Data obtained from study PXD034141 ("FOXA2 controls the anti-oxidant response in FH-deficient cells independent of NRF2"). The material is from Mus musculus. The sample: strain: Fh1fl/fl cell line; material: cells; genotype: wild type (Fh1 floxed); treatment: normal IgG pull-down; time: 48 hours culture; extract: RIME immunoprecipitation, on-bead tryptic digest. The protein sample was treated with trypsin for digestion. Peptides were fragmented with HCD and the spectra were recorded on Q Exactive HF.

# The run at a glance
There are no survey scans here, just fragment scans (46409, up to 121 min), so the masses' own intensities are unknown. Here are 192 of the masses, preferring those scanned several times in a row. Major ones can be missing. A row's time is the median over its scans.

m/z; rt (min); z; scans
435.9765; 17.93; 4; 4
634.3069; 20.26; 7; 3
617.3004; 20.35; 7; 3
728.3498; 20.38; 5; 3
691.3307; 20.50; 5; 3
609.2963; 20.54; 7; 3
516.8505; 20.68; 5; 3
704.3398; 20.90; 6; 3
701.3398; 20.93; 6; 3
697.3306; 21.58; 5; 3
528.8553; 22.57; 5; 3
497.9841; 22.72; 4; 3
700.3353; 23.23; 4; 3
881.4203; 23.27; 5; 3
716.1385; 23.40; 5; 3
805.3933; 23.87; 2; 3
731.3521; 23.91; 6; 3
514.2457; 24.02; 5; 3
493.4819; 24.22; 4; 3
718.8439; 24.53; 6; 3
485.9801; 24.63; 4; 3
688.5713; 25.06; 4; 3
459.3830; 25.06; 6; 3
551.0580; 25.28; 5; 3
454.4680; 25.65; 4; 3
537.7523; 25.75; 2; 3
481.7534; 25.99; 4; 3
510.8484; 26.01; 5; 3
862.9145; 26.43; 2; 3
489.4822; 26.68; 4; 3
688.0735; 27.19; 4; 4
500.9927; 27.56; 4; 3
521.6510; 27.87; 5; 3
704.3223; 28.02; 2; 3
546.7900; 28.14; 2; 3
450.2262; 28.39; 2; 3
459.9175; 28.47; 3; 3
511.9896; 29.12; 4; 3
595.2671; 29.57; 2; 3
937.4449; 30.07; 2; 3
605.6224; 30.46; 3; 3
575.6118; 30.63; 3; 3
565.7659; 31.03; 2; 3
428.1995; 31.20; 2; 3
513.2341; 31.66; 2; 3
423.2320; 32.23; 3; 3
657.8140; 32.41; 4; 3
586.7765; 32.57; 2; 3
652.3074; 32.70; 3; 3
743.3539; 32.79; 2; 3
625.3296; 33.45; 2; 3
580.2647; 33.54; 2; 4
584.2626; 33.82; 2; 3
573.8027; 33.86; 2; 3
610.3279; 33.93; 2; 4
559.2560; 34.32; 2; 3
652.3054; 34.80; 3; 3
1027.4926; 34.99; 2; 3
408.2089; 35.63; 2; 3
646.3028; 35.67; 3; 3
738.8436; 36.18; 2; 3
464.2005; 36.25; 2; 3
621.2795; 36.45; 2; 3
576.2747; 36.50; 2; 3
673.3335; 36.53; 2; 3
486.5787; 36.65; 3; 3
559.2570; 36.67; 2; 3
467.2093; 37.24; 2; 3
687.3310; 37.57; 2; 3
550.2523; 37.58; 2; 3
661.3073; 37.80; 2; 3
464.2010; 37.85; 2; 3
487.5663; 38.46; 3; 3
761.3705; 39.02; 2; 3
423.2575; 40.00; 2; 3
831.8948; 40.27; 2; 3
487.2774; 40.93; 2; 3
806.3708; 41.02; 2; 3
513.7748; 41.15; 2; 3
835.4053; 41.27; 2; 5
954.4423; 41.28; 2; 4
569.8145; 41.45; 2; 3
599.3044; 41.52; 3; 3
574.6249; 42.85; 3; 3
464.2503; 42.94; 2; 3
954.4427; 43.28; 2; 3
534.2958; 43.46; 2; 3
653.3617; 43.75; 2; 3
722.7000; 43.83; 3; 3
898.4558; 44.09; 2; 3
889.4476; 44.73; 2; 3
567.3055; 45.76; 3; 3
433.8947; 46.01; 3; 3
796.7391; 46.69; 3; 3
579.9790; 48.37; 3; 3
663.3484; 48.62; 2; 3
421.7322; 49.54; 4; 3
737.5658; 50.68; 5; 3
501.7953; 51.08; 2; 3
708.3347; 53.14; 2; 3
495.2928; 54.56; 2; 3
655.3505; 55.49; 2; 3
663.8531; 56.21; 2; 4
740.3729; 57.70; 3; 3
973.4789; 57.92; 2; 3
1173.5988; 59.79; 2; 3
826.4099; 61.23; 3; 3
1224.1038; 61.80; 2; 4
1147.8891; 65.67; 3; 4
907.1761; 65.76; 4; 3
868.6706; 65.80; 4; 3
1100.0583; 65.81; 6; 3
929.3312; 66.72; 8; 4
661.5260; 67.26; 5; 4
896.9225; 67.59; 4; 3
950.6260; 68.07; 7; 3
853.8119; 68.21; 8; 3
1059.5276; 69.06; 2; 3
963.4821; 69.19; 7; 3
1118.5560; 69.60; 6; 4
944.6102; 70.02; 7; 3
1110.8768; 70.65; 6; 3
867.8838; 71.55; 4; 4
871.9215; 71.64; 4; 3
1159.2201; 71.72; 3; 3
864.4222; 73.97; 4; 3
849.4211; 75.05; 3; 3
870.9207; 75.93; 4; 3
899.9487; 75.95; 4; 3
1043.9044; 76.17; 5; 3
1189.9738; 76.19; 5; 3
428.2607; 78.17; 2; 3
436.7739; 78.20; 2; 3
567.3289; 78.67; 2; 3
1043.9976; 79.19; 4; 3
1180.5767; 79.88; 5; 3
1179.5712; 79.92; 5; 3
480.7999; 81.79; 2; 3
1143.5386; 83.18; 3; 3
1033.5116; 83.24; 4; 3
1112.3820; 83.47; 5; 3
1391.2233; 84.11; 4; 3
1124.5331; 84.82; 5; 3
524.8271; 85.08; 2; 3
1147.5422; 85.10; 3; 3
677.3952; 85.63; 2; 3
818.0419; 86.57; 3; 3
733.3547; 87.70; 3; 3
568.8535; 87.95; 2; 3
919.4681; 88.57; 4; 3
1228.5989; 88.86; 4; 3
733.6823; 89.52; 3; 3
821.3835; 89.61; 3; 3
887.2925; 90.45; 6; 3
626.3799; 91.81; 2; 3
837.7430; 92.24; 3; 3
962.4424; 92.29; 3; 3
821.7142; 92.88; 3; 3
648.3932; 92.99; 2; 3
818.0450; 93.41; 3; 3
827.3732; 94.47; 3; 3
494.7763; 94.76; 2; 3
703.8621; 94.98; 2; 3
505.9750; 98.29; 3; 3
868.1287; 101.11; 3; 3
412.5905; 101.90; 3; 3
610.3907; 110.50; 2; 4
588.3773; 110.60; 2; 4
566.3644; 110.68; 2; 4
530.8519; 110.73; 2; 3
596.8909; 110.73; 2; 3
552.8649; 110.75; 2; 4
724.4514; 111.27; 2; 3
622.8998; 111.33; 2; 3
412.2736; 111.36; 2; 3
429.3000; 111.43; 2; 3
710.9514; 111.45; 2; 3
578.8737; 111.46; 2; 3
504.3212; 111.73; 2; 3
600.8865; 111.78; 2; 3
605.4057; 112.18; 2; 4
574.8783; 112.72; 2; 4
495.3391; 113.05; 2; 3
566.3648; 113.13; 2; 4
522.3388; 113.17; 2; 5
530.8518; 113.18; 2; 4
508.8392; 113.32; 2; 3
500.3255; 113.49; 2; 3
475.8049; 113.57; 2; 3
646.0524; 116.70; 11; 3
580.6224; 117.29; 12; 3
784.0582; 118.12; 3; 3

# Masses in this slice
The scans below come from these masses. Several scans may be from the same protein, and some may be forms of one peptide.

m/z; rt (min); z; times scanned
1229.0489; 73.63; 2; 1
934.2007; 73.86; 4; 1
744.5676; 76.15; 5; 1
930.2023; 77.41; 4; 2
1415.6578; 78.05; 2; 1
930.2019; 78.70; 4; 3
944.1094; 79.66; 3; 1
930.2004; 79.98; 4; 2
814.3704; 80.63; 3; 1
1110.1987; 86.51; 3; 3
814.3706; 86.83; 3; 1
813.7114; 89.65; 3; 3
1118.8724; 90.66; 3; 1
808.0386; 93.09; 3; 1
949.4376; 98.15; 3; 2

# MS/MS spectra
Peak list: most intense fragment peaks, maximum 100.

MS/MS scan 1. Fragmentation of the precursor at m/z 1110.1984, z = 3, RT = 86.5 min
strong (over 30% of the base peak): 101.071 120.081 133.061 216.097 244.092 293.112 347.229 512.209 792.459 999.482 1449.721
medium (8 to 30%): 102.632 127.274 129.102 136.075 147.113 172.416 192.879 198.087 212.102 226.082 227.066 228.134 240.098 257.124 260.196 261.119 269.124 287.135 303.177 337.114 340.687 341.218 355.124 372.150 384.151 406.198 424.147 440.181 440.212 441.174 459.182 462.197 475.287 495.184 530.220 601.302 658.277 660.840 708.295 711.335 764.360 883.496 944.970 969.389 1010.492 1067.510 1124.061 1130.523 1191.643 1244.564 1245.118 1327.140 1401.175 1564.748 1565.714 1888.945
Best match: DQQSAFYEILNMPNLN[Deamidated]EEQRN[Deamidated]GFIQSLK, probability 0.90; or DQQSAFYEILNMPN[Deamidated]LNEEQRN[Deamidated]GFIQSLK, probability 0.05
Protein: Immunoglobulin G-binding protein A (spa, P38507, Staphylococcus aureus), a common contaminant
Annotated peaks (top candidate): Q immonium at 101.07, F immonium at 120.08, y1-18 at 129.10, Y immonium at 136.08, y1 at 147.11, internal-PN at 212.10, a2 at 216.10, b2-18 at 226.08, b2-17 at 227.07, internal-LN at 228.13, b2 at 244.09, internal-QQ at 257.12, y2 at 260.20, internal-QSA-18 at 269.12, internal-QSA at 287.14, internal-YE at 293.11, internal-ILN at 341.22, y3 at 347.23, b3-17 at 355.12, b3 at 372.15, internal-YEI at 406.20, internal-FYE at 440.18, internal-PNLN[Deamidated] at 440.21, b4-18 at 441.17, b4 at 459.18, y4 at 475.29, b5-18 at 512.21, b5 at 530.22, y11^2 at 660.84, y7 at 792.46, y16^2 at 944.97, b8 at 969.39, y17^2 at 1010.49, y18^2 at 1067.51, y19^2 at 1124.06, y10 at 1191.64, y21^2 at 1245.12, y12 at 1449.72, y13 at 1564.75, y16 at 1888.95

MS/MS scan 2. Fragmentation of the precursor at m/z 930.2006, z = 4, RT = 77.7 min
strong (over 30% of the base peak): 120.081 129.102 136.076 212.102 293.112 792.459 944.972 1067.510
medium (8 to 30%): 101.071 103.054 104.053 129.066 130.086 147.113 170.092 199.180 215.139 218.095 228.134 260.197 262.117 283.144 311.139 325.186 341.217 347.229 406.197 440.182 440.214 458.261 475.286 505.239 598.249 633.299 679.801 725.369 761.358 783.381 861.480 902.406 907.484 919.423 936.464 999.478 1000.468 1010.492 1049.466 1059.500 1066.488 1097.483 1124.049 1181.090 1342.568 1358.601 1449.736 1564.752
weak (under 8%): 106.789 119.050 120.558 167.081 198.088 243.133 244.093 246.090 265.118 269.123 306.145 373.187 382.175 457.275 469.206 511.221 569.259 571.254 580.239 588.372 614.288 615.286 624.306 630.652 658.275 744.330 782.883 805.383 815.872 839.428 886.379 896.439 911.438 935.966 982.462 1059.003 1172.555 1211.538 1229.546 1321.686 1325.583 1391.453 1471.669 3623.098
Compared with scan 1, this peptide measures about 389.20 Da heavier. Shared peaks include that scan's y4, y7, y12, y13, y16^2, y17^2, y18^2 and y19^2. Moved by the same mass: scan 1's b2 to 633.30 (b5 here), b3 to 761.36 (b6 here), b5 to 919.42 (b8 here), b8 to 1358.60 (b11 here).
Best match: FNKDQQSAFYEILNMPNLN[Deamidated]EEQRN[Deamidated]GFIQSLK, probability 0.98
Protein: Immunoglobulin G-binding protein A (spa, P38507, Staphylococcus aureus), a common contaminant
Annotated peaks: Q immonium at 101.07, M immonium at 104.05, F immonium at 120.08, y1-18 at 129.10, y1-17 at 130.09, Y immonium at 136.08, y1 at 147.11, internal-PN at 212.10, internal-EI-28 at 215.14, internal-NM-28 at 218.10, internal-LN at 228.13, internal-EI at 243.13, internal-DQ at 244.09, internal-NM at 246.09, y2 at 260.20, b2 at 262.12, internal-YE-28 at 265.12, internal-FY-28 at 283.14, internal-YE at 293.11, internal-SAF at 306.15, internal-FY at 311.14, internal-PNL at 325.19, internal-ILN at 341.22, y3 at 347.23, b3-17 at 373.19, internal-AFY at 382.18, internal-YEI at 406.20, internal-FYE at 440.18, internal-PNLN[Deamidated] at 440.21, y4-18 at 457.28, y4-17 at 458.26, internal-SAFY at 469.21, y4 at 475.29, b4 at 505.24, internal-AFYE at 511.22, internal-PNLN[Deamidated]E at 569.26, y5 at 588.37, b10^2 at 615.29, b5 at 633.30, b11^2 at 679.80, y12^2 at 725.37, b6-17 at 744.33, b6 at 761.36, y13^2 at 782.88, y13^2 isotope at 783.38, y7 at 792.46, y14^2 at 839.43, y15^2 at 896.44, b8-17 at 902.41, y8 at 907.48, b8 at 919.42, y16-18^2 at 935.97, y16-17^2 at 936.46, y16^2 at 944.97, y17^2 at 1010.49, b9-17 at 1049.47, y18-17^2 at 1059.00, y18-17^2 isotope at 1059.50, b9 at 1066.49, y18^2 at 1067.51, y19^2 at 1124.05, b10-18 at 1211.54, b10 at 1229.55, b11 at 1358.60, y12 at 1449.74, b12 at 1471.67, y13 at 1564.75

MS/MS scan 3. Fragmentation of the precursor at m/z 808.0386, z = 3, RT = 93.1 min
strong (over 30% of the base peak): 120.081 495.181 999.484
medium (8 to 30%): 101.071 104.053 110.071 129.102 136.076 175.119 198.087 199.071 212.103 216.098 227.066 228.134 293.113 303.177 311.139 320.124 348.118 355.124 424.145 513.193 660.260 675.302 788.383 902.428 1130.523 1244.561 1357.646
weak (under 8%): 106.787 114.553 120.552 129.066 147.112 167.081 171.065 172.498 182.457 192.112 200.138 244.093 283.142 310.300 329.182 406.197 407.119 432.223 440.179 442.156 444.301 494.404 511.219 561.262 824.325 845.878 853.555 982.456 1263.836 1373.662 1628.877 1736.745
Best match: DQQ[Ammonia-loss]SAFYEILNMPNLNEEQR, probability 0.60; or DQ[Ammonia-loss]QSAFYEILNMPNLNEEQR, probability 0.15; or none of these, probability 0.25
Protein: Immunoglobulin G-binding protein A (spa, P38507, Staphylococcus aureus), a common contaminant, if the peptide is right
Annotated peaks (top candidate): Q immonium at 101.07, M immonium at 104.05, F immonium at 120.08, Y immonium at 136.08, y1 at 175.12, internal-Q[Ammonia-loss]S at 199.07, internal-LN-28 at 200.14, internal-PN at 212.10, a2 at 216.10, b2-17 at 227.07, internal-LN at 228.13, b2 at 244.09, internal-FY-28 at 283.14, internal-YE at 293.11, y2 at 303.18, internal-FY at 311.14, b3 at 355.12, internal-YEI at 406.20, b4-18 at 424.15, y3 at 432.22, internal-FYE at 440.18, b4 at 442.16, b5-18 at 495.18, internal-AFYE at 511.22, b5 at 513.19, y4 at 561.26, b6 at 660.26, y5 at 675.30, y6 at 788.38, y7 at 902.43, y8-17 at 982.46, y8 at 999.48, y9 at 1130.52, y10 at 1244.56, y11 at 1357.65

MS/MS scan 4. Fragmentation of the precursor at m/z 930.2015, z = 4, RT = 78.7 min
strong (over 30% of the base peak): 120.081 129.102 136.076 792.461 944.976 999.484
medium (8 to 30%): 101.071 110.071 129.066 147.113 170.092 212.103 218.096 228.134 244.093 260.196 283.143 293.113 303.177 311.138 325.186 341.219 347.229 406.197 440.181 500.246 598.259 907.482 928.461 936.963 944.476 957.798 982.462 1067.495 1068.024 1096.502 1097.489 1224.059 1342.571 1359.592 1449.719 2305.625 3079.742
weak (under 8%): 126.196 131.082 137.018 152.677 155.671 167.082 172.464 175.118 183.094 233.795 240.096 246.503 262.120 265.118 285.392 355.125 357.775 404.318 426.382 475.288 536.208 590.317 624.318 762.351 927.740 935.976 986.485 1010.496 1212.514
Best match: FNKDQ[Deamidated]QSAFYEILNMPNLNEEQRN[Deamidated]GFIQSLK, probability 0.30; or FNKDQQ[Deamidated]SAFYEILNMPNLNEEQRN[Deamidated]GFIQSLK, probability 0.30; or FN[Deamidated]KDQQSAFYEILNMPNLNEEQRN[Deamidated]GFIQSLK, probability 0.10; or FNKDQQSAFYEILNMPN[Deamidated]LNEEQRN[Deamidated]GFIQSLK, probability 0.05; or none of these, probability 0.25
Protein: Immunoglobulin G-binding protein A (spa, P38507, Staphylococcus aureus), a common contaminant, if the peptide is right
Annotated peaks (top candidate): Q immonium at 101.07, F immonium at 120.08, y1-18 at 129.10, Y immonium at 136.08, y1 at 147.11, y2 at 260.20, b2 at 262.12, internal-PNL at 325.19, internal-ILN at 341.22, y3 at 347.23, internal-YEI at 406.20, internal-FYE at 440.18, y4 at 475.29, b6 at 762.35, y7 at 792.46, y8 at 907.48, y16-17^2 at 935.98, y16^2 at 944.48, b9 at 1067.50, b10-18 at 1212.51, b11-17 at 1342.57, b11 at 1359.59, y12 at 1449.72

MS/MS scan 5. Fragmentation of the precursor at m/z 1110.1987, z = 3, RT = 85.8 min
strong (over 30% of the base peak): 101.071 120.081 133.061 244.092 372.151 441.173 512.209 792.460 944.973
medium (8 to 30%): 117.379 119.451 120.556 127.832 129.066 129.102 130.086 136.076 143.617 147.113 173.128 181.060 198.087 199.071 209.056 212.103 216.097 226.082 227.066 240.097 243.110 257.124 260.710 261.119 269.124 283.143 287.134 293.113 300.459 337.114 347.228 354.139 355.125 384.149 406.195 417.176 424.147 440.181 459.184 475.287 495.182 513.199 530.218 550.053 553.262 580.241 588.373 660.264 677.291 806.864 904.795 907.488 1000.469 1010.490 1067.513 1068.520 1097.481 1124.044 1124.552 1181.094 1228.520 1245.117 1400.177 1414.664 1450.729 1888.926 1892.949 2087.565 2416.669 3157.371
Best match: DQQSAFYEILNMPNLNEEQ[Deamidated]RN[Deamidated]GFIQSLK, probability 0.45; or DQQSAFYEILNMPN[Deamidated]LNEEQRN[Deamidated]GFIQSLK, probability 0.25; or DQQSAFYEILNMPNLN[Deamidated]EEQRN[Deamidated]GFIQSLK, probability 0.25
Protein: Immunoglobulin G-binding protein A (spa, P38507, Staphylococcus aureus), a common contaminant
Annotated peaks (top candidate): Q immonium at 101.07, F immonium at 120.08, y1-18 at 129.10, y1-17 at 130.09, Y immonium at 136.08, y1 at 147.11, internal-PN at 212.10, a2 at 216.10, b2-18 at 226.08, b2-17 at 227.07, b2 at 244.09, internal-QQ at 257.12, internal-QSA-18 at 269.12, internal-QSA at 287.13, internal-YE at 293.11, y3 at 347.23, b3-18 at 354.14, b3-17 at 355.13, b3 at 372.15, internal-YEI at 406.20, internal-FYE at 440.18, b4-18 at 441.17, b4 at 459.18, y4 at 475.29, b5-18 at 512.21, b5-17 at 513.20, b5 at 530.22, internal-FYEI at 553.26, y5 at 588.37, b6-17 at 660.26, b6 at 677.29, y7 at 792.46, y8 at 907.49, y16^2 at 944.97, y17^2 at 1010.49, y18^2 at 1067.51, y21^2 at 1245.12, y23^2 at 1400.18, y16 at 1888.93

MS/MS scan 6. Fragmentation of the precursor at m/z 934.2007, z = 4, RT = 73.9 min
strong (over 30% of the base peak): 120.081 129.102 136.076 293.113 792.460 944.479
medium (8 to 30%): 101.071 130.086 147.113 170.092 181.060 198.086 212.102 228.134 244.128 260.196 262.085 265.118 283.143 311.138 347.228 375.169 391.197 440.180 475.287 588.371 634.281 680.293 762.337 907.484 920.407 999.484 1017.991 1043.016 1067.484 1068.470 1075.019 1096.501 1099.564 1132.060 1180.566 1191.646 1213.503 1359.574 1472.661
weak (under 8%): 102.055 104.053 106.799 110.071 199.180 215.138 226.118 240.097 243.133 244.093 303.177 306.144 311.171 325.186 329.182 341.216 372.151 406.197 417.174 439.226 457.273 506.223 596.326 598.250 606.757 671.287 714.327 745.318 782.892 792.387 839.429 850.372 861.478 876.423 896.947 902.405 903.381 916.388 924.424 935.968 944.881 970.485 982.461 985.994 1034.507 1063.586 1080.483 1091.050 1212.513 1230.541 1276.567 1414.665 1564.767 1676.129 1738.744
Against scan 2, this peptide measures about 16.00 Da heavier. Shared peaks include scan 2's y1, y2, y3, y4, y5, y7 and y8.
Best match: FN[Deamidated]KDQQSAFYEILNM[Oxidation]PNLNEEQRN[Deamidated]GFIQSLK, probability 0.95
Protein: Immunoglobulin G-binding protein A (spa, P38507, Staphylococcus aureus), a common contaminant
Annotated peaks: Q immonium at 101.07, E immonium at 102.06, M immonium at 104.05, F immonium at 120.08, y1-18 at 129.10, y1-17 at 130.09, Y immonium at 136.08, y1 at 147.11, internal-PN at 212.10, internal-EI-28 at 215.14, internal-LN at 228.13, internal-EI at 243.13, internal-DQ at 244.09, internal-N[Deamidated]K at 244.13, y2 at 260.20, internal-NM[Oxidation] at 262.09, internal-YE-28 at 265.12, internal-FY-28 at 283.14, internal-YE at 293.11, internal-SAF at 306.14, internal-FY at 311.14, internal-IQS-18 at 311.17, internal-PNL at 325.19, internal-IQS at 329.18, internal-ILN at 341.22, y3 at 347.23, internal-DQQ at 372.15, internal-LNM[Oxidation] at 375.17, b3 at 391.20, internal-YEI at 406.20, internal-PNLN at 439.23, internal-FYE at 440.18, y4-18 at 457.27, y4 at 475.29, b4 at 506.22, y5 at 588.37, y10^2 at 596.33, b5 at 634.28, b11-18^2 at 671.29, b11^2 at 680.29, b6-17 at 745.32, b6 at 762.34, y7 at 792.46, b8-18 at 902.41, b8-17 at 903.38, y8 at 907.48, b8 at 920.41, y16-17^2 at 935.97, y16^2 at 944.48, y17-64^2 at 985.99, y17^2 at 1017.99, y18-64^2 at 1043.02, y9 at 1063.59, b9 at 1067.48, y18^2 at 1075.02, y10 at 1191.65, b10-17 at 1213.50, b10 at 1230.54, b11 at 1359.57, b12 at 1472.66

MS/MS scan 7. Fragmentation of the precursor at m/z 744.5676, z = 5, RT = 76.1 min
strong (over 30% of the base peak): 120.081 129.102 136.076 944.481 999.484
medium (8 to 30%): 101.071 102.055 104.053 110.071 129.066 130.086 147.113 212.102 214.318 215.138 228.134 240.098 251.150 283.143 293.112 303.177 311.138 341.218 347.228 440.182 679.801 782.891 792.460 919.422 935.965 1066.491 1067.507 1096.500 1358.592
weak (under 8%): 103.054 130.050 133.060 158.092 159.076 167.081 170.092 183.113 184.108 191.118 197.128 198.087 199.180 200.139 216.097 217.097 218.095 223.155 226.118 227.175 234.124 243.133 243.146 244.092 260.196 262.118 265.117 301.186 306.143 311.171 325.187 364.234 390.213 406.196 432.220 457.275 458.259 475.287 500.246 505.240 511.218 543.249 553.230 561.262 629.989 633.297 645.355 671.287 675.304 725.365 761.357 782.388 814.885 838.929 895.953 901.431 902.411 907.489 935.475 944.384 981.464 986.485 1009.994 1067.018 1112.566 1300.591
Best match: FNKDQQSAFYEILNMPNLNEEQRN[Deamidated]GFIQSLK selected as M+2, probability 0.90
Protein: Immunoglobulin G-binding protein A (spa, P38507, Staphylococcus aureus), a common contaminant
Annotated peaks: Q immonium at 101.07, E immonium at 102.06, M immonium at 104.05, F immonium at 120.08, y1-18 at 129.10, y1-17 at 130.09, Y immonium at 136.08, y1 at 147.11, internal-SA at 159.08, internal-PN-28 at 184.11, internal-QS-18 at 198.09, internal-IL-28 at 199.18, internal-LN-28 at 200.14, internal-PN at 212.10, internal-EI-28 at 215.14, internal-QS at 216.10, internal-IL at 227.18, internal-LN at 228.13, a2 at 234.12, internal-EI at 243.13, internal-NK at 243.15, internal-DQ at 244.09, y2 at 260.20, b2 at 262.12, internal-YE-28 at 265.12, internal-FY-28 at 283.14, internal-YE at 293.11, internal-SAF at 306.14, internal-FY at 311.14, internal-PNL at 325.19, internal-ILN at 341.22, y3 at 347.23, b3 at 390.21, internal-YEI at 406.20, internal-FYE at 440.18, y4-18 at 457.28, y4-17 at 458.26, y4 at 475.29, internal-KDQQ at 500.25, b4 at 505.24, internal-AFYE at 511.22, internal-EEQR at 543.25, y16^3 at 629.99, b5 at 633.30, b11-17^2 at 671.29, b11^2 at 679.80, y12^2 at 725.37, b6 at 761.36, y13^2 at 782.39, y13^2 isotope at 782.89, y7 at 792.46, y14^2 at 838.93, y15^2 at 895.95, y8 at 907.49, b8 at 919.42, y16-18^2 at 935.48, y16-17^2 at 935.97, y16^2 at 944.48, y17^2 at 1009.99, b9 at 1066.49, y18^2 at 1067.02, b11 at 1358.59

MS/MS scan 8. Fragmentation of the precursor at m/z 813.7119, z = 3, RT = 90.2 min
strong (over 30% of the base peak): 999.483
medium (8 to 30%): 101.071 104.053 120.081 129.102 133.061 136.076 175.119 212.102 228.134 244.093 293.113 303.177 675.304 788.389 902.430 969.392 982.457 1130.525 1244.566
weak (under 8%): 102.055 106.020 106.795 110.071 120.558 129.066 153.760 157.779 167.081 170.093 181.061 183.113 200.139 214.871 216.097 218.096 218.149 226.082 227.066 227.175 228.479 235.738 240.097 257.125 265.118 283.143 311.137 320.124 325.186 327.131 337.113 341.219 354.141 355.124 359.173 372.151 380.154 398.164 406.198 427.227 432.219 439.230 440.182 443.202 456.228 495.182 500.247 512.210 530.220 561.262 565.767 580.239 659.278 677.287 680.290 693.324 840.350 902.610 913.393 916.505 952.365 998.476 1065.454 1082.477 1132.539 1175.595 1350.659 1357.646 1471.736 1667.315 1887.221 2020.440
Against scan 1, this peptide measures about 889.46 Da lighter. The peaks in common include that scan's b2, b3, b5 and b8. Moved by the same mass, divided by the ion's charge: scan 1's y13 to 675.30 (y5 here), y16 to 999.48 (y8 here), y16^2 to 500.25 (y8^2 here), y17^2 to 565.77 (y9^2 here).
Best match: DQQSAFYEILNMPNLNEEQR, probability 0.99
Protein: Immunoglobulin G-binding protein A (spa, P38507, Staphylococcus aureus), a common contaminant
Annotated peaks: Q immonium at 101.07, E immonium at 102.06, M immonium at 104.05, F immonium at 120.08, Y immonium at 136.08, y1 at 175.12, internal-LN-28 at 200.14, internal-PN at 212.10, a2 at 216.10, b2-18 at 226.08, b2-17 at 227.07, internal-IL at 227.18, internal-LN at 228.13, b2 at 244.09, internal-QQ at 257.13, internal-YE-28 at 265.12, internal-FY-28 at 283.14, internal-YE at 293.11, y2 at 303.18, internal-FY at 311.14, internal-PNL at 325.19, internal-ILN at 341.22, b3-18 at 354.14, b3-17 at 355.12, internal-LNM at 359.17, b3 at 372.15, internal-YEI at 406.20, y3 at 432.22, internal-PNLN at 439.23, internal-FYE at 440.18, y7-17^2 at 443.20, internal-LNMP at 456.23, y8^2 at 500.25, b5-18 at 512.21, b5 at 530.22, y4 at 561.26, y9^2 at 565.77, b6-18 at 659.28, y5 at 675.30, b6 at 677.29, y6 at 788.39, b7 at 840.35, y7 at 902.43, b8-17 at 952.37, b8 at 969.39, y8-17 at 982.46, y8 at 999.48, b9-17 at 1065.45, b9 at 1082.48, y9 at 1130.53, y10 at 1244.57, y11 at 1357.65

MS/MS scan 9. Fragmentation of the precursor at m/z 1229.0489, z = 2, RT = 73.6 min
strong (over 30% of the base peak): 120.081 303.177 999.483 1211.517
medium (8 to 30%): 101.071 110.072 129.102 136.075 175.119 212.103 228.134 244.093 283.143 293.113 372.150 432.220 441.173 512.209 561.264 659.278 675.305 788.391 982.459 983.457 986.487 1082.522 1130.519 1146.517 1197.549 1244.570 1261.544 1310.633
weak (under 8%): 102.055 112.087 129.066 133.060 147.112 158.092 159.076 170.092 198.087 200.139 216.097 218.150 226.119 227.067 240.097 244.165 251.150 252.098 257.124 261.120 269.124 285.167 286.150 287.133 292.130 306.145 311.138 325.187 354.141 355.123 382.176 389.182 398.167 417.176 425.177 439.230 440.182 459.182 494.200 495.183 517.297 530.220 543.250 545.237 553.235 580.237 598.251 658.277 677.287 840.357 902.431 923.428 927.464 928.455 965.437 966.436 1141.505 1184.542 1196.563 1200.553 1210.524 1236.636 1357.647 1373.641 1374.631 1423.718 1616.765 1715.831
Best match: DQQSAFYEILN[Deamidated]M[Oxidation]PNLNEEQR selected as M+1, probability 0.90
Protein: Immunoglobulin G-binding protein A (spa, P38507, Staphylococcus aureus), a common contaminant
Annotated peaks: Q immonium at 101.07, E immonium at 102.06, R-17 immonium at 112.09, F immonium at 120.08, Y immonium at 136.08, y1-17 at 158.09, internal-SA at 159.08, y1 at 175.12, internal-NL-28 at 200.14, internal-PN at 212.10, a2 at 216.10, b2-17 at 227.07, internal-NL at 228.13, b2 at 244.09, internal-QQ at 257.12, internal-QSA-18 at 269.12, internal-FY-28 at 283.14, y2-18 at 285.17, y2-17 at 286.15, internal-QSA at 287.13, internal-YE at 293.11, y2 at 303.18, internal-SAF at 306.15, internal-FY at 311.14, internal-PNL at 325.19, b3-18 at 354.14, b3-17 at 355.12, b3 at 372.15, internal-AFY at 382.18, y3 at 432.22, internal-PNLN at 439.23, internal-FYE at 440.18, b4-18 at 441.17, b4 at 459.18, b5-18 at 512.21, b5 at 530.22, y4-18 at 543.25, y4 at 561.26, y5-17 at 658.28, b6-18 at 659.28, y5 at 675.31, b6 at 677.29, y6 at 788.39, b7 at 840.36, y7 at 902.43, y8-17 at 982.46, y8-17 isotope at 983.46, y8 at 999.48, y9-64 at 1082.52, y9 at 1146.52, y10-64 at 1197.55, y10 at 1261.54, y11-64 at 1310.63, y11 at 1374.63, y12-64 at 1423.72, y13 at 1616.77, y14-64 at 1715.83

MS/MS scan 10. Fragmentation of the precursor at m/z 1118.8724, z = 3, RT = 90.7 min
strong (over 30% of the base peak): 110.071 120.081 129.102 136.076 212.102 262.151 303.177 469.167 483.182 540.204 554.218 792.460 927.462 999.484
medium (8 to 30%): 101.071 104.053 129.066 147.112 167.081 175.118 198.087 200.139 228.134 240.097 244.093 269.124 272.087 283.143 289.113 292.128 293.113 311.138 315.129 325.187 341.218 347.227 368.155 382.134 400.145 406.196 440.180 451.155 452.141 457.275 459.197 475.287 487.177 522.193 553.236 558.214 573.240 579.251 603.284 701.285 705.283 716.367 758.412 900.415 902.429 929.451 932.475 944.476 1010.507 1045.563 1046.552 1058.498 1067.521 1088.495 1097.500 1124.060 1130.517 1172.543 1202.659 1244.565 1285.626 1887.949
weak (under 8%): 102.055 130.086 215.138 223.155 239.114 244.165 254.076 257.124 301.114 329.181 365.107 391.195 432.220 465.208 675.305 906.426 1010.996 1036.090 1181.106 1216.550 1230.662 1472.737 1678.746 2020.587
Best match: [Formyl]-DQQSAFYEILNMPNLNEEQRNGFIQSLK, probability 0.40; or none of these, probability 0.60
Protein: Immunoglobulin G-binding protein A (spa, P38507, Staphylococcus aureus), a common contaminant, if the peptide is right
Annotated peaks: Q immonium at 101.07, E immonium at 102.06, M immonium at 104.05, F immonium at 120.08, y1-18 at 129.10, y1-17 at 130.09, Y immonium at 136.08, y1 at 147.11, a2 at 244.09, b2-18 at 254.08, b2 at 272.09, internal-PNL at 325.19, internal-IQS at 329.18, internal-ILN at 341.22, y3 at 347.23, b3-18 at 382.13, b3 at 400.15, internal-YEI at 406.20, internal-NGFI at 432.22, internal-FYE at 440.18, y4-18 at 457.28, b4-18 at 469.17, y4 at 475.29, b4 at 487.18, b5-18 at 540.20, b5 at 558.21, b6 at 705.28, y12-17^2 at 716.37, y7 at 792.46, b20-17^2 at 1216.55

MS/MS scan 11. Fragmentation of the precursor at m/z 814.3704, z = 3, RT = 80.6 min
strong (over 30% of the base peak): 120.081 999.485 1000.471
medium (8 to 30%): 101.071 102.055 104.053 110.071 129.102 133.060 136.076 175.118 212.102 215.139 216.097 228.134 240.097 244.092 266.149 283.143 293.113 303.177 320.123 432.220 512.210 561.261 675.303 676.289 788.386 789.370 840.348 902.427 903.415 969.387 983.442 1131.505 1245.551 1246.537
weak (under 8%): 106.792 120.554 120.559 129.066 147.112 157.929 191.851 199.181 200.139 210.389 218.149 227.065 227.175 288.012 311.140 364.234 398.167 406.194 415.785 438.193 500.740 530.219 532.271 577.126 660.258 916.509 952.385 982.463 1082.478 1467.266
Best match: DQQSAFYEILNMPNLN[Deamidated]EEQR selected as M+1, probability 0.35; or DQQSAFYEILN[Deamidated]MPNLN[Deamidated]EEQR, probability 0.30; or DQQSAFYEILN[Deamidated]MPN[Deamidated]LNEEQR, probability 0.20
Protein: Immunoglobulin G-binding protein A (spa, P38507, Staphylococcus aureus), a common contaminant
Annotated peaks (top candidate): Q immonium at 101.07, E immonium at 102.06, M immonium at 104.05, F immonium at 120.08, Y immonium at 136.08, y1 at 175.12, internal-IL-28 at 199.18, internal-LN-28 at 200.14, internal-PN at 212.10, a2 at 216.10, b2-17 at 227.07, internal-IL at 227.18, internal-LN at 228.13, b2 at 244.09, internal-FY-28 at 283.14, internal-YE at 293.11, y2 at 303.18, internal-FY at 311.14, internal-YEI at 406.19, y3 at 432.22, y8^2 at 500.74, b5-18 at 512.21, b5 at 530.22, y4 at 561.26, b6-17 at 660.26, y5 at 676.29, y6 at 789.37, b7 at 840.35, y7 at 903.42, b8 at 969.39, y8-18 at 982.46, y8-17 at 983.44, y8 at 1000.47, b9 at 1082.48, y9 at 1131.51, y10 at 1245.55

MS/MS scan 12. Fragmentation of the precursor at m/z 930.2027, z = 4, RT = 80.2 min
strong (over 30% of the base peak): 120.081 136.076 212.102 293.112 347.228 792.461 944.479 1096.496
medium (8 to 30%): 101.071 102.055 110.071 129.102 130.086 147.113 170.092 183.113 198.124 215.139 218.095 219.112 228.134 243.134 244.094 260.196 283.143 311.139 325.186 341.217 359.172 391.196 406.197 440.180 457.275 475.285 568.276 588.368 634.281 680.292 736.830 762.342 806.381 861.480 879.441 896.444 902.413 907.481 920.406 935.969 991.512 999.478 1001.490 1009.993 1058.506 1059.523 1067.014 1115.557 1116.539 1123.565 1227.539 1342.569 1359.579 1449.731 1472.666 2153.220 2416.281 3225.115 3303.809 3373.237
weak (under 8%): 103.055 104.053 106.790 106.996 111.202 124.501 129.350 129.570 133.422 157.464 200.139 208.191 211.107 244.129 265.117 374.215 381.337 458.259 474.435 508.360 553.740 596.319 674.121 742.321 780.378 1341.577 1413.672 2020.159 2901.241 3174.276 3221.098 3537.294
The same precursor as scan 2, but 3 min later. A modification may sit on another residue here, which would move the fragments between the two sites. Shared peaks include that scan's y1, y2, y3, y4, y5, y7, y8 and y12.
Best match: FN[Deamidated]KDQQSAFYEILNMPNLNEEQRN[Deamidated]GFIQSLK, probability 0.90
Protein: Immunoglobulin G-binding protein A (spa, P38507, Staphylococcus aureus), a common contaminant
Annotated peaks: Q immonium at 101.07, E immonium at 102.06, M immonium at 104.05, F immonium at 120.08, y1-18 at 129.10, y1-17 at 130.09, Y immonium at 136.08, y1 at 147.11, internal-LN-28 at 200.14, internal-PN at 212.10, internal-EI-28 at 215.14, internal-AF at 219.11, internal-LN at 228.13, internal-EI at 243.13, internal-DQ at 244.09, internal-N[Deamidated]K at 244.13, y2 at 260.20, internal-YE-28 at 265.12, internal-FY-28 at 283.14, internal-YE at 293.11, internal-FY at 311.14, internal-PNL at 325.19, internal-ILN at 341.22, y3 at 347.23, internal-LNM at 359.17, b3 at 391.20, internal-YEI at 406.20, internal-FYE at 440.18, y4-18 at 457.28, y4-17 at 458.26, y4 at 475.29, y5 at 588.37, y10^2 at 596.32, b5 at 634.28, b11^2 at 680.29, b12^2 at 736.83, b6 at 762.34, y7 at 792.46, y8 at 907.48, b8 at 920.41, y16-17^2 at 935.97, y16^2 at 944.48, y17-17^2 at 1001.49, y17^2 at 1009.99, y18-17^2 at 1058.51, y18^2 at 1067.01, y19^2 at 1123.57, b11-18 at 1341.58, b11-17 at 1342.57, b11 at 1359.58, y12 at 1449.73, b12 at 1472.67

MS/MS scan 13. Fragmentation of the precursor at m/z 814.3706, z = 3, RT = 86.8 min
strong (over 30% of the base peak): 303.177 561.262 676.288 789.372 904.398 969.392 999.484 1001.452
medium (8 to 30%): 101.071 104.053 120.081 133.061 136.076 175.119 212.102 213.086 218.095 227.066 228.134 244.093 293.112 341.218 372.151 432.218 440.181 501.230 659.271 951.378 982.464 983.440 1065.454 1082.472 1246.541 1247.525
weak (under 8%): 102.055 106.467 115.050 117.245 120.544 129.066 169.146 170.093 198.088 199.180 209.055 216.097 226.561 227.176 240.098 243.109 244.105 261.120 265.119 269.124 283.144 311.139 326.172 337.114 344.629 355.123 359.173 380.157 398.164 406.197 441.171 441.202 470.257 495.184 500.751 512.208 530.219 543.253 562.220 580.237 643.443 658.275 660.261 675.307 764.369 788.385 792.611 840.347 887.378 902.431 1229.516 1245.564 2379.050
Relative to scan 8, the neutral mass is about 1.98 Da heavier. Shared peaks include scan 8's b5, b7, b8, b9, y1, y2, y3 and y4. Shifted by that mass, divided by the ion's charge: that scan's y7 to 904.40, y8 to 1001.45, y8^2 to 501.23, y10 to 1246.54.
Best match: DQQSAFYEILNMPN[Deamidated]LN[Deamidated]EEQR, probability 0.99
Protein: Immunoglobulin G-binding protein A (spa, P38507, Staphylococcus aureus), a common contaminant
Annotated peaks: Q immonium at 101.07, E immonium at 102.06, M immonium at 104.05, F immonium at 120.08, Y immonium at 136.08, y1 at 175.12, internal-IL-28 at 199.18, internal-PN[Deamidated] at 213.09, a2 at 216.10, b2-17 at 227.07, internal-IL at 227.18, internal-LN at 228.13, b2 at 244.09, internal-YE-28 at 265.12, internal-FY-28 at 283.14, internal-YE at 293.11, y2 at 303.18, internal-FY at 311.14, internal-PN[Deamidated]L at 326.17, internal-ILN at 341.22, b3-17 at 355.12, internal-LNM at 359.17, b3 at 372.15, internal-YEI at 406.20, y3 at 432.22, internal-FYE at 440.18, b4-18 at 441.17, internal-EILN at 470.26, y8^2 at 501.23, b5-18 at 512.21, b5 at 530.22, y4-18 at 543.25, y4 at 561.26, y5-18 at 658.28, b6-18 at 659.27, b6-17 at 660.26, y5 at 676.29, y6 at 789.37, b7 at 840.35, y7-17 at 887.38, y7 at 904.40, b8-18 at 951.38, b8 at 969.39, y8-18 at 983.44, y8 at 1001.45, b9-17 at 1065.45, b9 at 1082.47, y10-17 at 1229.52, y10 at 1246.54

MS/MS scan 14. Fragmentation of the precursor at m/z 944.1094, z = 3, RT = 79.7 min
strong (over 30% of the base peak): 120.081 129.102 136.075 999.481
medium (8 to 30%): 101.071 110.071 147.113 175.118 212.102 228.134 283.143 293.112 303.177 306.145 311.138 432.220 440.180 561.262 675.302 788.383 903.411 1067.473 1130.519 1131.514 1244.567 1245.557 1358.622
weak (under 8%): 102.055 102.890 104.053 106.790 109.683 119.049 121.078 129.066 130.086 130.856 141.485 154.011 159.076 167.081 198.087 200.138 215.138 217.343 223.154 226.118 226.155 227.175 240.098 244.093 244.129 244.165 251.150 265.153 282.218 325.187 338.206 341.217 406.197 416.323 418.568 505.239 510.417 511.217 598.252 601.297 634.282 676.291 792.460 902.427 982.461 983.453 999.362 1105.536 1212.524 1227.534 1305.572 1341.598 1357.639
Best match: FNKDQ[Deamidated]QSAFYEILNMPNLNEEQR selected as M+1, probability 0.85; or none of these, probability 0.15
Protein: Immunoglobulin G-binding protein A (spa, P38507, Staphylococcus aureus), a common contaminant
Annotated peaks: Q immonium at 101.07, E immonium at 102.06, M immonium at 104.05, F immonium at 120.08, Y immonium at 136.08, internal-SA at 159.08, y1 at 175.12, internal-LN-28 at 200.14, internal-PN at 212.10, internal-IL at 227.18, internal-LN at 228.13, internal-NE at 244.09, internal-KD at 244.13, internal-FY-28 at 283.14, internal-YE at 293.11, y2 at 303.18, internal-SAF at 306.15, internal-FY at 311.14, internal-PNL at 325.19, internal-ILN at 341.22, internal-YEI at 406.20, y3 at 432.22, internal-FYE at 440.18, b4 at 505.24, internal-AFYE at 511.22, y4 at 561.26, b5 at 634.28, y5 at 675.30, y6 at 788.38, y7 at 902.43, y8-17 at 982.46, y8 at 999.48, b9 at 1067.47, y9 at 1130.52, y9 isotope at 1131.51, b10-18 at 1212.52, y10-17 at 1227.53, y10 at 1244.57, y11 at 1357.64

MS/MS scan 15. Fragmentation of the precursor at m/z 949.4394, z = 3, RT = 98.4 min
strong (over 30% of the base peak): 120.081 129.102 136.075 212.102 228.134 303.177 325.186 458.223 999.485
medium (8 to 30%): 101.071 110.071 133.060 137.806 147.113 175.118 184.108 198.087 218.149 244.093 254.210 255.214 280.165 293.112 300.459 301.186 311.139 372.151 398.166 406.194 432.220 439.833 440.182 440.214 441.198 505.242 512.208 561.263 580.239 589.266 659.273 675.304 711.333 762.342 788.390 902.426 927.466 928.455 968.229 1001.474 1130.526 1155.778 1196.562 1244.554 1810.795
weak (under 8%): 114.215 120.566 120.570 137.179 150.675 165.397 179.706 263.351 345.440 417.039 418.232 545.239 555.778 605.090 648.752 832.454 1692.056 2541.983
Best match: FNKDQ[Deamidated]QSAFYEILNM[Oxidation]PNLNEEQR selected as M+1, probability 0.55; or FNKDQQ[Deamidated]SAFYEILN[Deamidated]M[Oxidation]PNLNEEQR, probability 0.10; or FNKDQ[Deamidated]QSAFYEILN[Deamidated]M[Oxidation]PNLNEEQR, probability 0.10; or FNKDQQSAFYEILN[Deamidated]M[Oxidation]PNLNEEQR selected as M+1, probability 0.10; or none of these, probability 0.15
Protein: Immunoglobulin G-binding protein A (spa, P38507, Staphylococcus aureus), a common contaminant
Annotated peaks (top candidate): Q immonium at 101.07, F immonium at 120.08, Y immonium at 136.08, y1 at 175.12, y2 at 303.18, internal-PNL at 325.19, internal-YEI at 406.19, y3 at 432.22, internal-FYE at 440.18, b4 at 505.24, y4 at 561.26, y5 at 675.30, b6 at 762.34, y6 at 788.39, y7 at 902.43, y8 at 999.49, y10-64 at 1196.56

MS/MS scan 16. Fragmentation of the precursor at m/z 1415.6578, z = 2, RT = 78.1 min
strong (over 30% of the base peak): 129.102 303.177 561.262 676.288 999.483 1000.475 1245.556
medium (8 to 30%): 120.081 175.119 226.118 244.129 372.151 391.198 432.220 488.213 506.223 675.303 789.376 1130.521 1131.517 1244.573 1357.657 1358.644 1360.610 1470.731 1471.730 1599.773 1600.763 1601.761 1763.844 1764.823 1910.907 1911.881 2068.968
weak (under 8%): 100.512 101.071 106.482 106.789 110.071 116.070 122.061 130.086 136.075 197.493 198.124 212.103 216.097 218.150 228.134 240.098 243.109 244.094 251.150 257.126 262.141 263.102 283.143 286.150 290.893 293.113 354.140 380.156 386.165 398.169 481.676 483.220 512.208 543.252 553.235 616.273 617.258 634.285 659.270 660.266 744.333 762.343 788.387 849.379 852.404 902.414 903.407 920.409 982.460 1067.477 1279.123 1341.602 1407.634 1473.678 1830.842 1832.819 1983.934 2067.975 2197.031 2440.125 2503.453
Compared with scan 13, the neutral mass is about 389.21 Da heavier. The peaks in common include that scan's y1, y2, y3, y4, y5 and y6.
Best match: FN[Deamidated]KDQQSAFYEILNMPNLN[Deamidated]EEQR, probability 0.90
Protein: Immunoglobulin G-binding protein A (spa, P38507, Staphylococcus aureus), a common contaminant
Annotated peaks: Q immonium at 101.07, F immonium at 120.08, Y immonium at 136.08, y1 at 175.12, internal-PN at 212.10, internal-QS at 216.10, internal-LN at 228.13, internal-DQ at 244.09, internal-N[Deamidated]K at 244.13, internal-QQ at 257.13, b2 at 263.10, y2-17 at 286.15, internal-YE at 293.11, y2 at 303.18, internal-DQQ at 372.15, b3 at 391.20, y3 at 432.22, b4-18 at 488.21, b4 at 506.22, y4-18 at 543.25, y4 at 561.26, b5-18 at 616.27, b5-17 at 617.26, b5 at 634.29, y5-17 at 659.27, y5 at 676.29, b6-18 at 744.33, b6 at 762.34, y6 at 789.38, b7 at 849.38, b8-18 at 902.41, y7 at 903.41, b8 at 920.41, y8-18 at 982.46, y8 at 1000.48, b9 at 1067.48, y9 at 1131.52, y10 at 1245.56, y11-17 at 1341.60, y11 at 1358.64, y12 at 1471.73, y13 at 1600.76, y13 isotope at 1601.76, y14 at 1763.84, b15 at 1830.84, y15 at 1910.91, y17 at 2068.97, y18 at 2197.03, y20 at 2440.13

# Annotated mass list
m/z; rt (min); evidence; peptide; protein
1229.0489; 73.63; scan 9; DQQSAFYEILN[Deamidated]M[Oxidation]PNLNEEQR selected as M+1; spa of Staphylococcus aureus, a contaminant
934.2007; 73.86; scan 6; FN[Deamidated]KDQQSAFYEILNM[Oxidation]PNLNEEQRN[Deamidated]GFIQSLK; spa of Staphylococcus aureus, a contaminant
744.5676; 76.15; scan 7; FNKDQQSAFYEILNMPNLNEEQRN[Deamidated]GFIQSLK selected as M+2; spa of Staphylococcus aureus, a contaminant
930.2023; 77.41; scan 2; FNKDQQSAFYEILNMPNLN[Deamidated]EEQRN[Deamidated]GFIQSLK; spa of Staphylococcus aureus, a contaminant
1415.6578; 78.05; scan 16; FN[Deamidated]KDQQSAFYEILNMPNLN[Deamidated]EEQR; spa of Staphylococcus aureus, a contaminant
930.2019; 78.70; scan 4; FNKDQ[Deamidated]QSAFYEILNMPNLNEEQRN[Deamidated]GFIQSLK (only a guess); spa of Staphylococcus aureus, a contaminant, if the peptide is right
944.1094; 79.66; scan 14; FNKDQ[Deamidated]QSAFYEILNMPNLNEEQR selected as M+1; spa of Staphylococcus aureus, a contaminant
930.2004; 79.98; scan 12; FN[Deamidated]KDQQSAFYEILNMPNLNEEQRN[Deamidated]GFIQSLK; spa of Staphylococcus aureus, a contaminant
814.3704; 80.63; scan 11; DQQSAFYEILNMPNLN[Deamidated]EEQR selected as M+1 (modification uncertain); spa of Staphylococcus aureus, a contaminant
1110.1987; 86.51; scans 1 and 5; DQQSAFYEILNMPNLN[Deamidated]EEQRN[Deamidated]GFIQSLK (site uncertain); spa of Staphylococcus aureus, a contaminant
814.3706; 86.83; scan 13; DQQSAFYEILNMPN[Deamidated]LN[Deamidated]EEQR; spa of Staphylococcus aureus, a contaminant
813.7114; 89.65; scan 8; DQQSAFYEILNMPNLNEEQR; spa of Staphylococcus aureus, a contaminant
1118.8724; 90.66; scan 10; [Formyl]-DQQSAFYEILNMPNLNEEQRNGFIQSLK (only a guess); spa of Staphylococcus aureus, a contaminant, if the peptide is right
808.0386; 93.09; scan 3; DQQ[Ammonia-loss]SAFYEILNMPNLNEEQR (uncertain); spa of Staphylococcus aureus, a contaminant, if the peptide is right
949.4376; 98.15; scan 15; FNKDQ[Deamidated]QSAFYEILNM[Oxidation]PNLNEEQR selected as M+1 (modification uncertain); spa of Staphylococcus aureus, a contaminant

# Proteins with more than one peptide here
- Scans 1, 2, 5, 6, 7, 8, 9, 11, 12, 13, 14, 15 and 16: 4 peptides of Immunoglobulin G-binding protein A (spa, P38507, Staphylococcus aureus), a common contaminant. These scans cover residues 100-130 of its 508 residues. Scans 3, 4 and 10 may belong here too.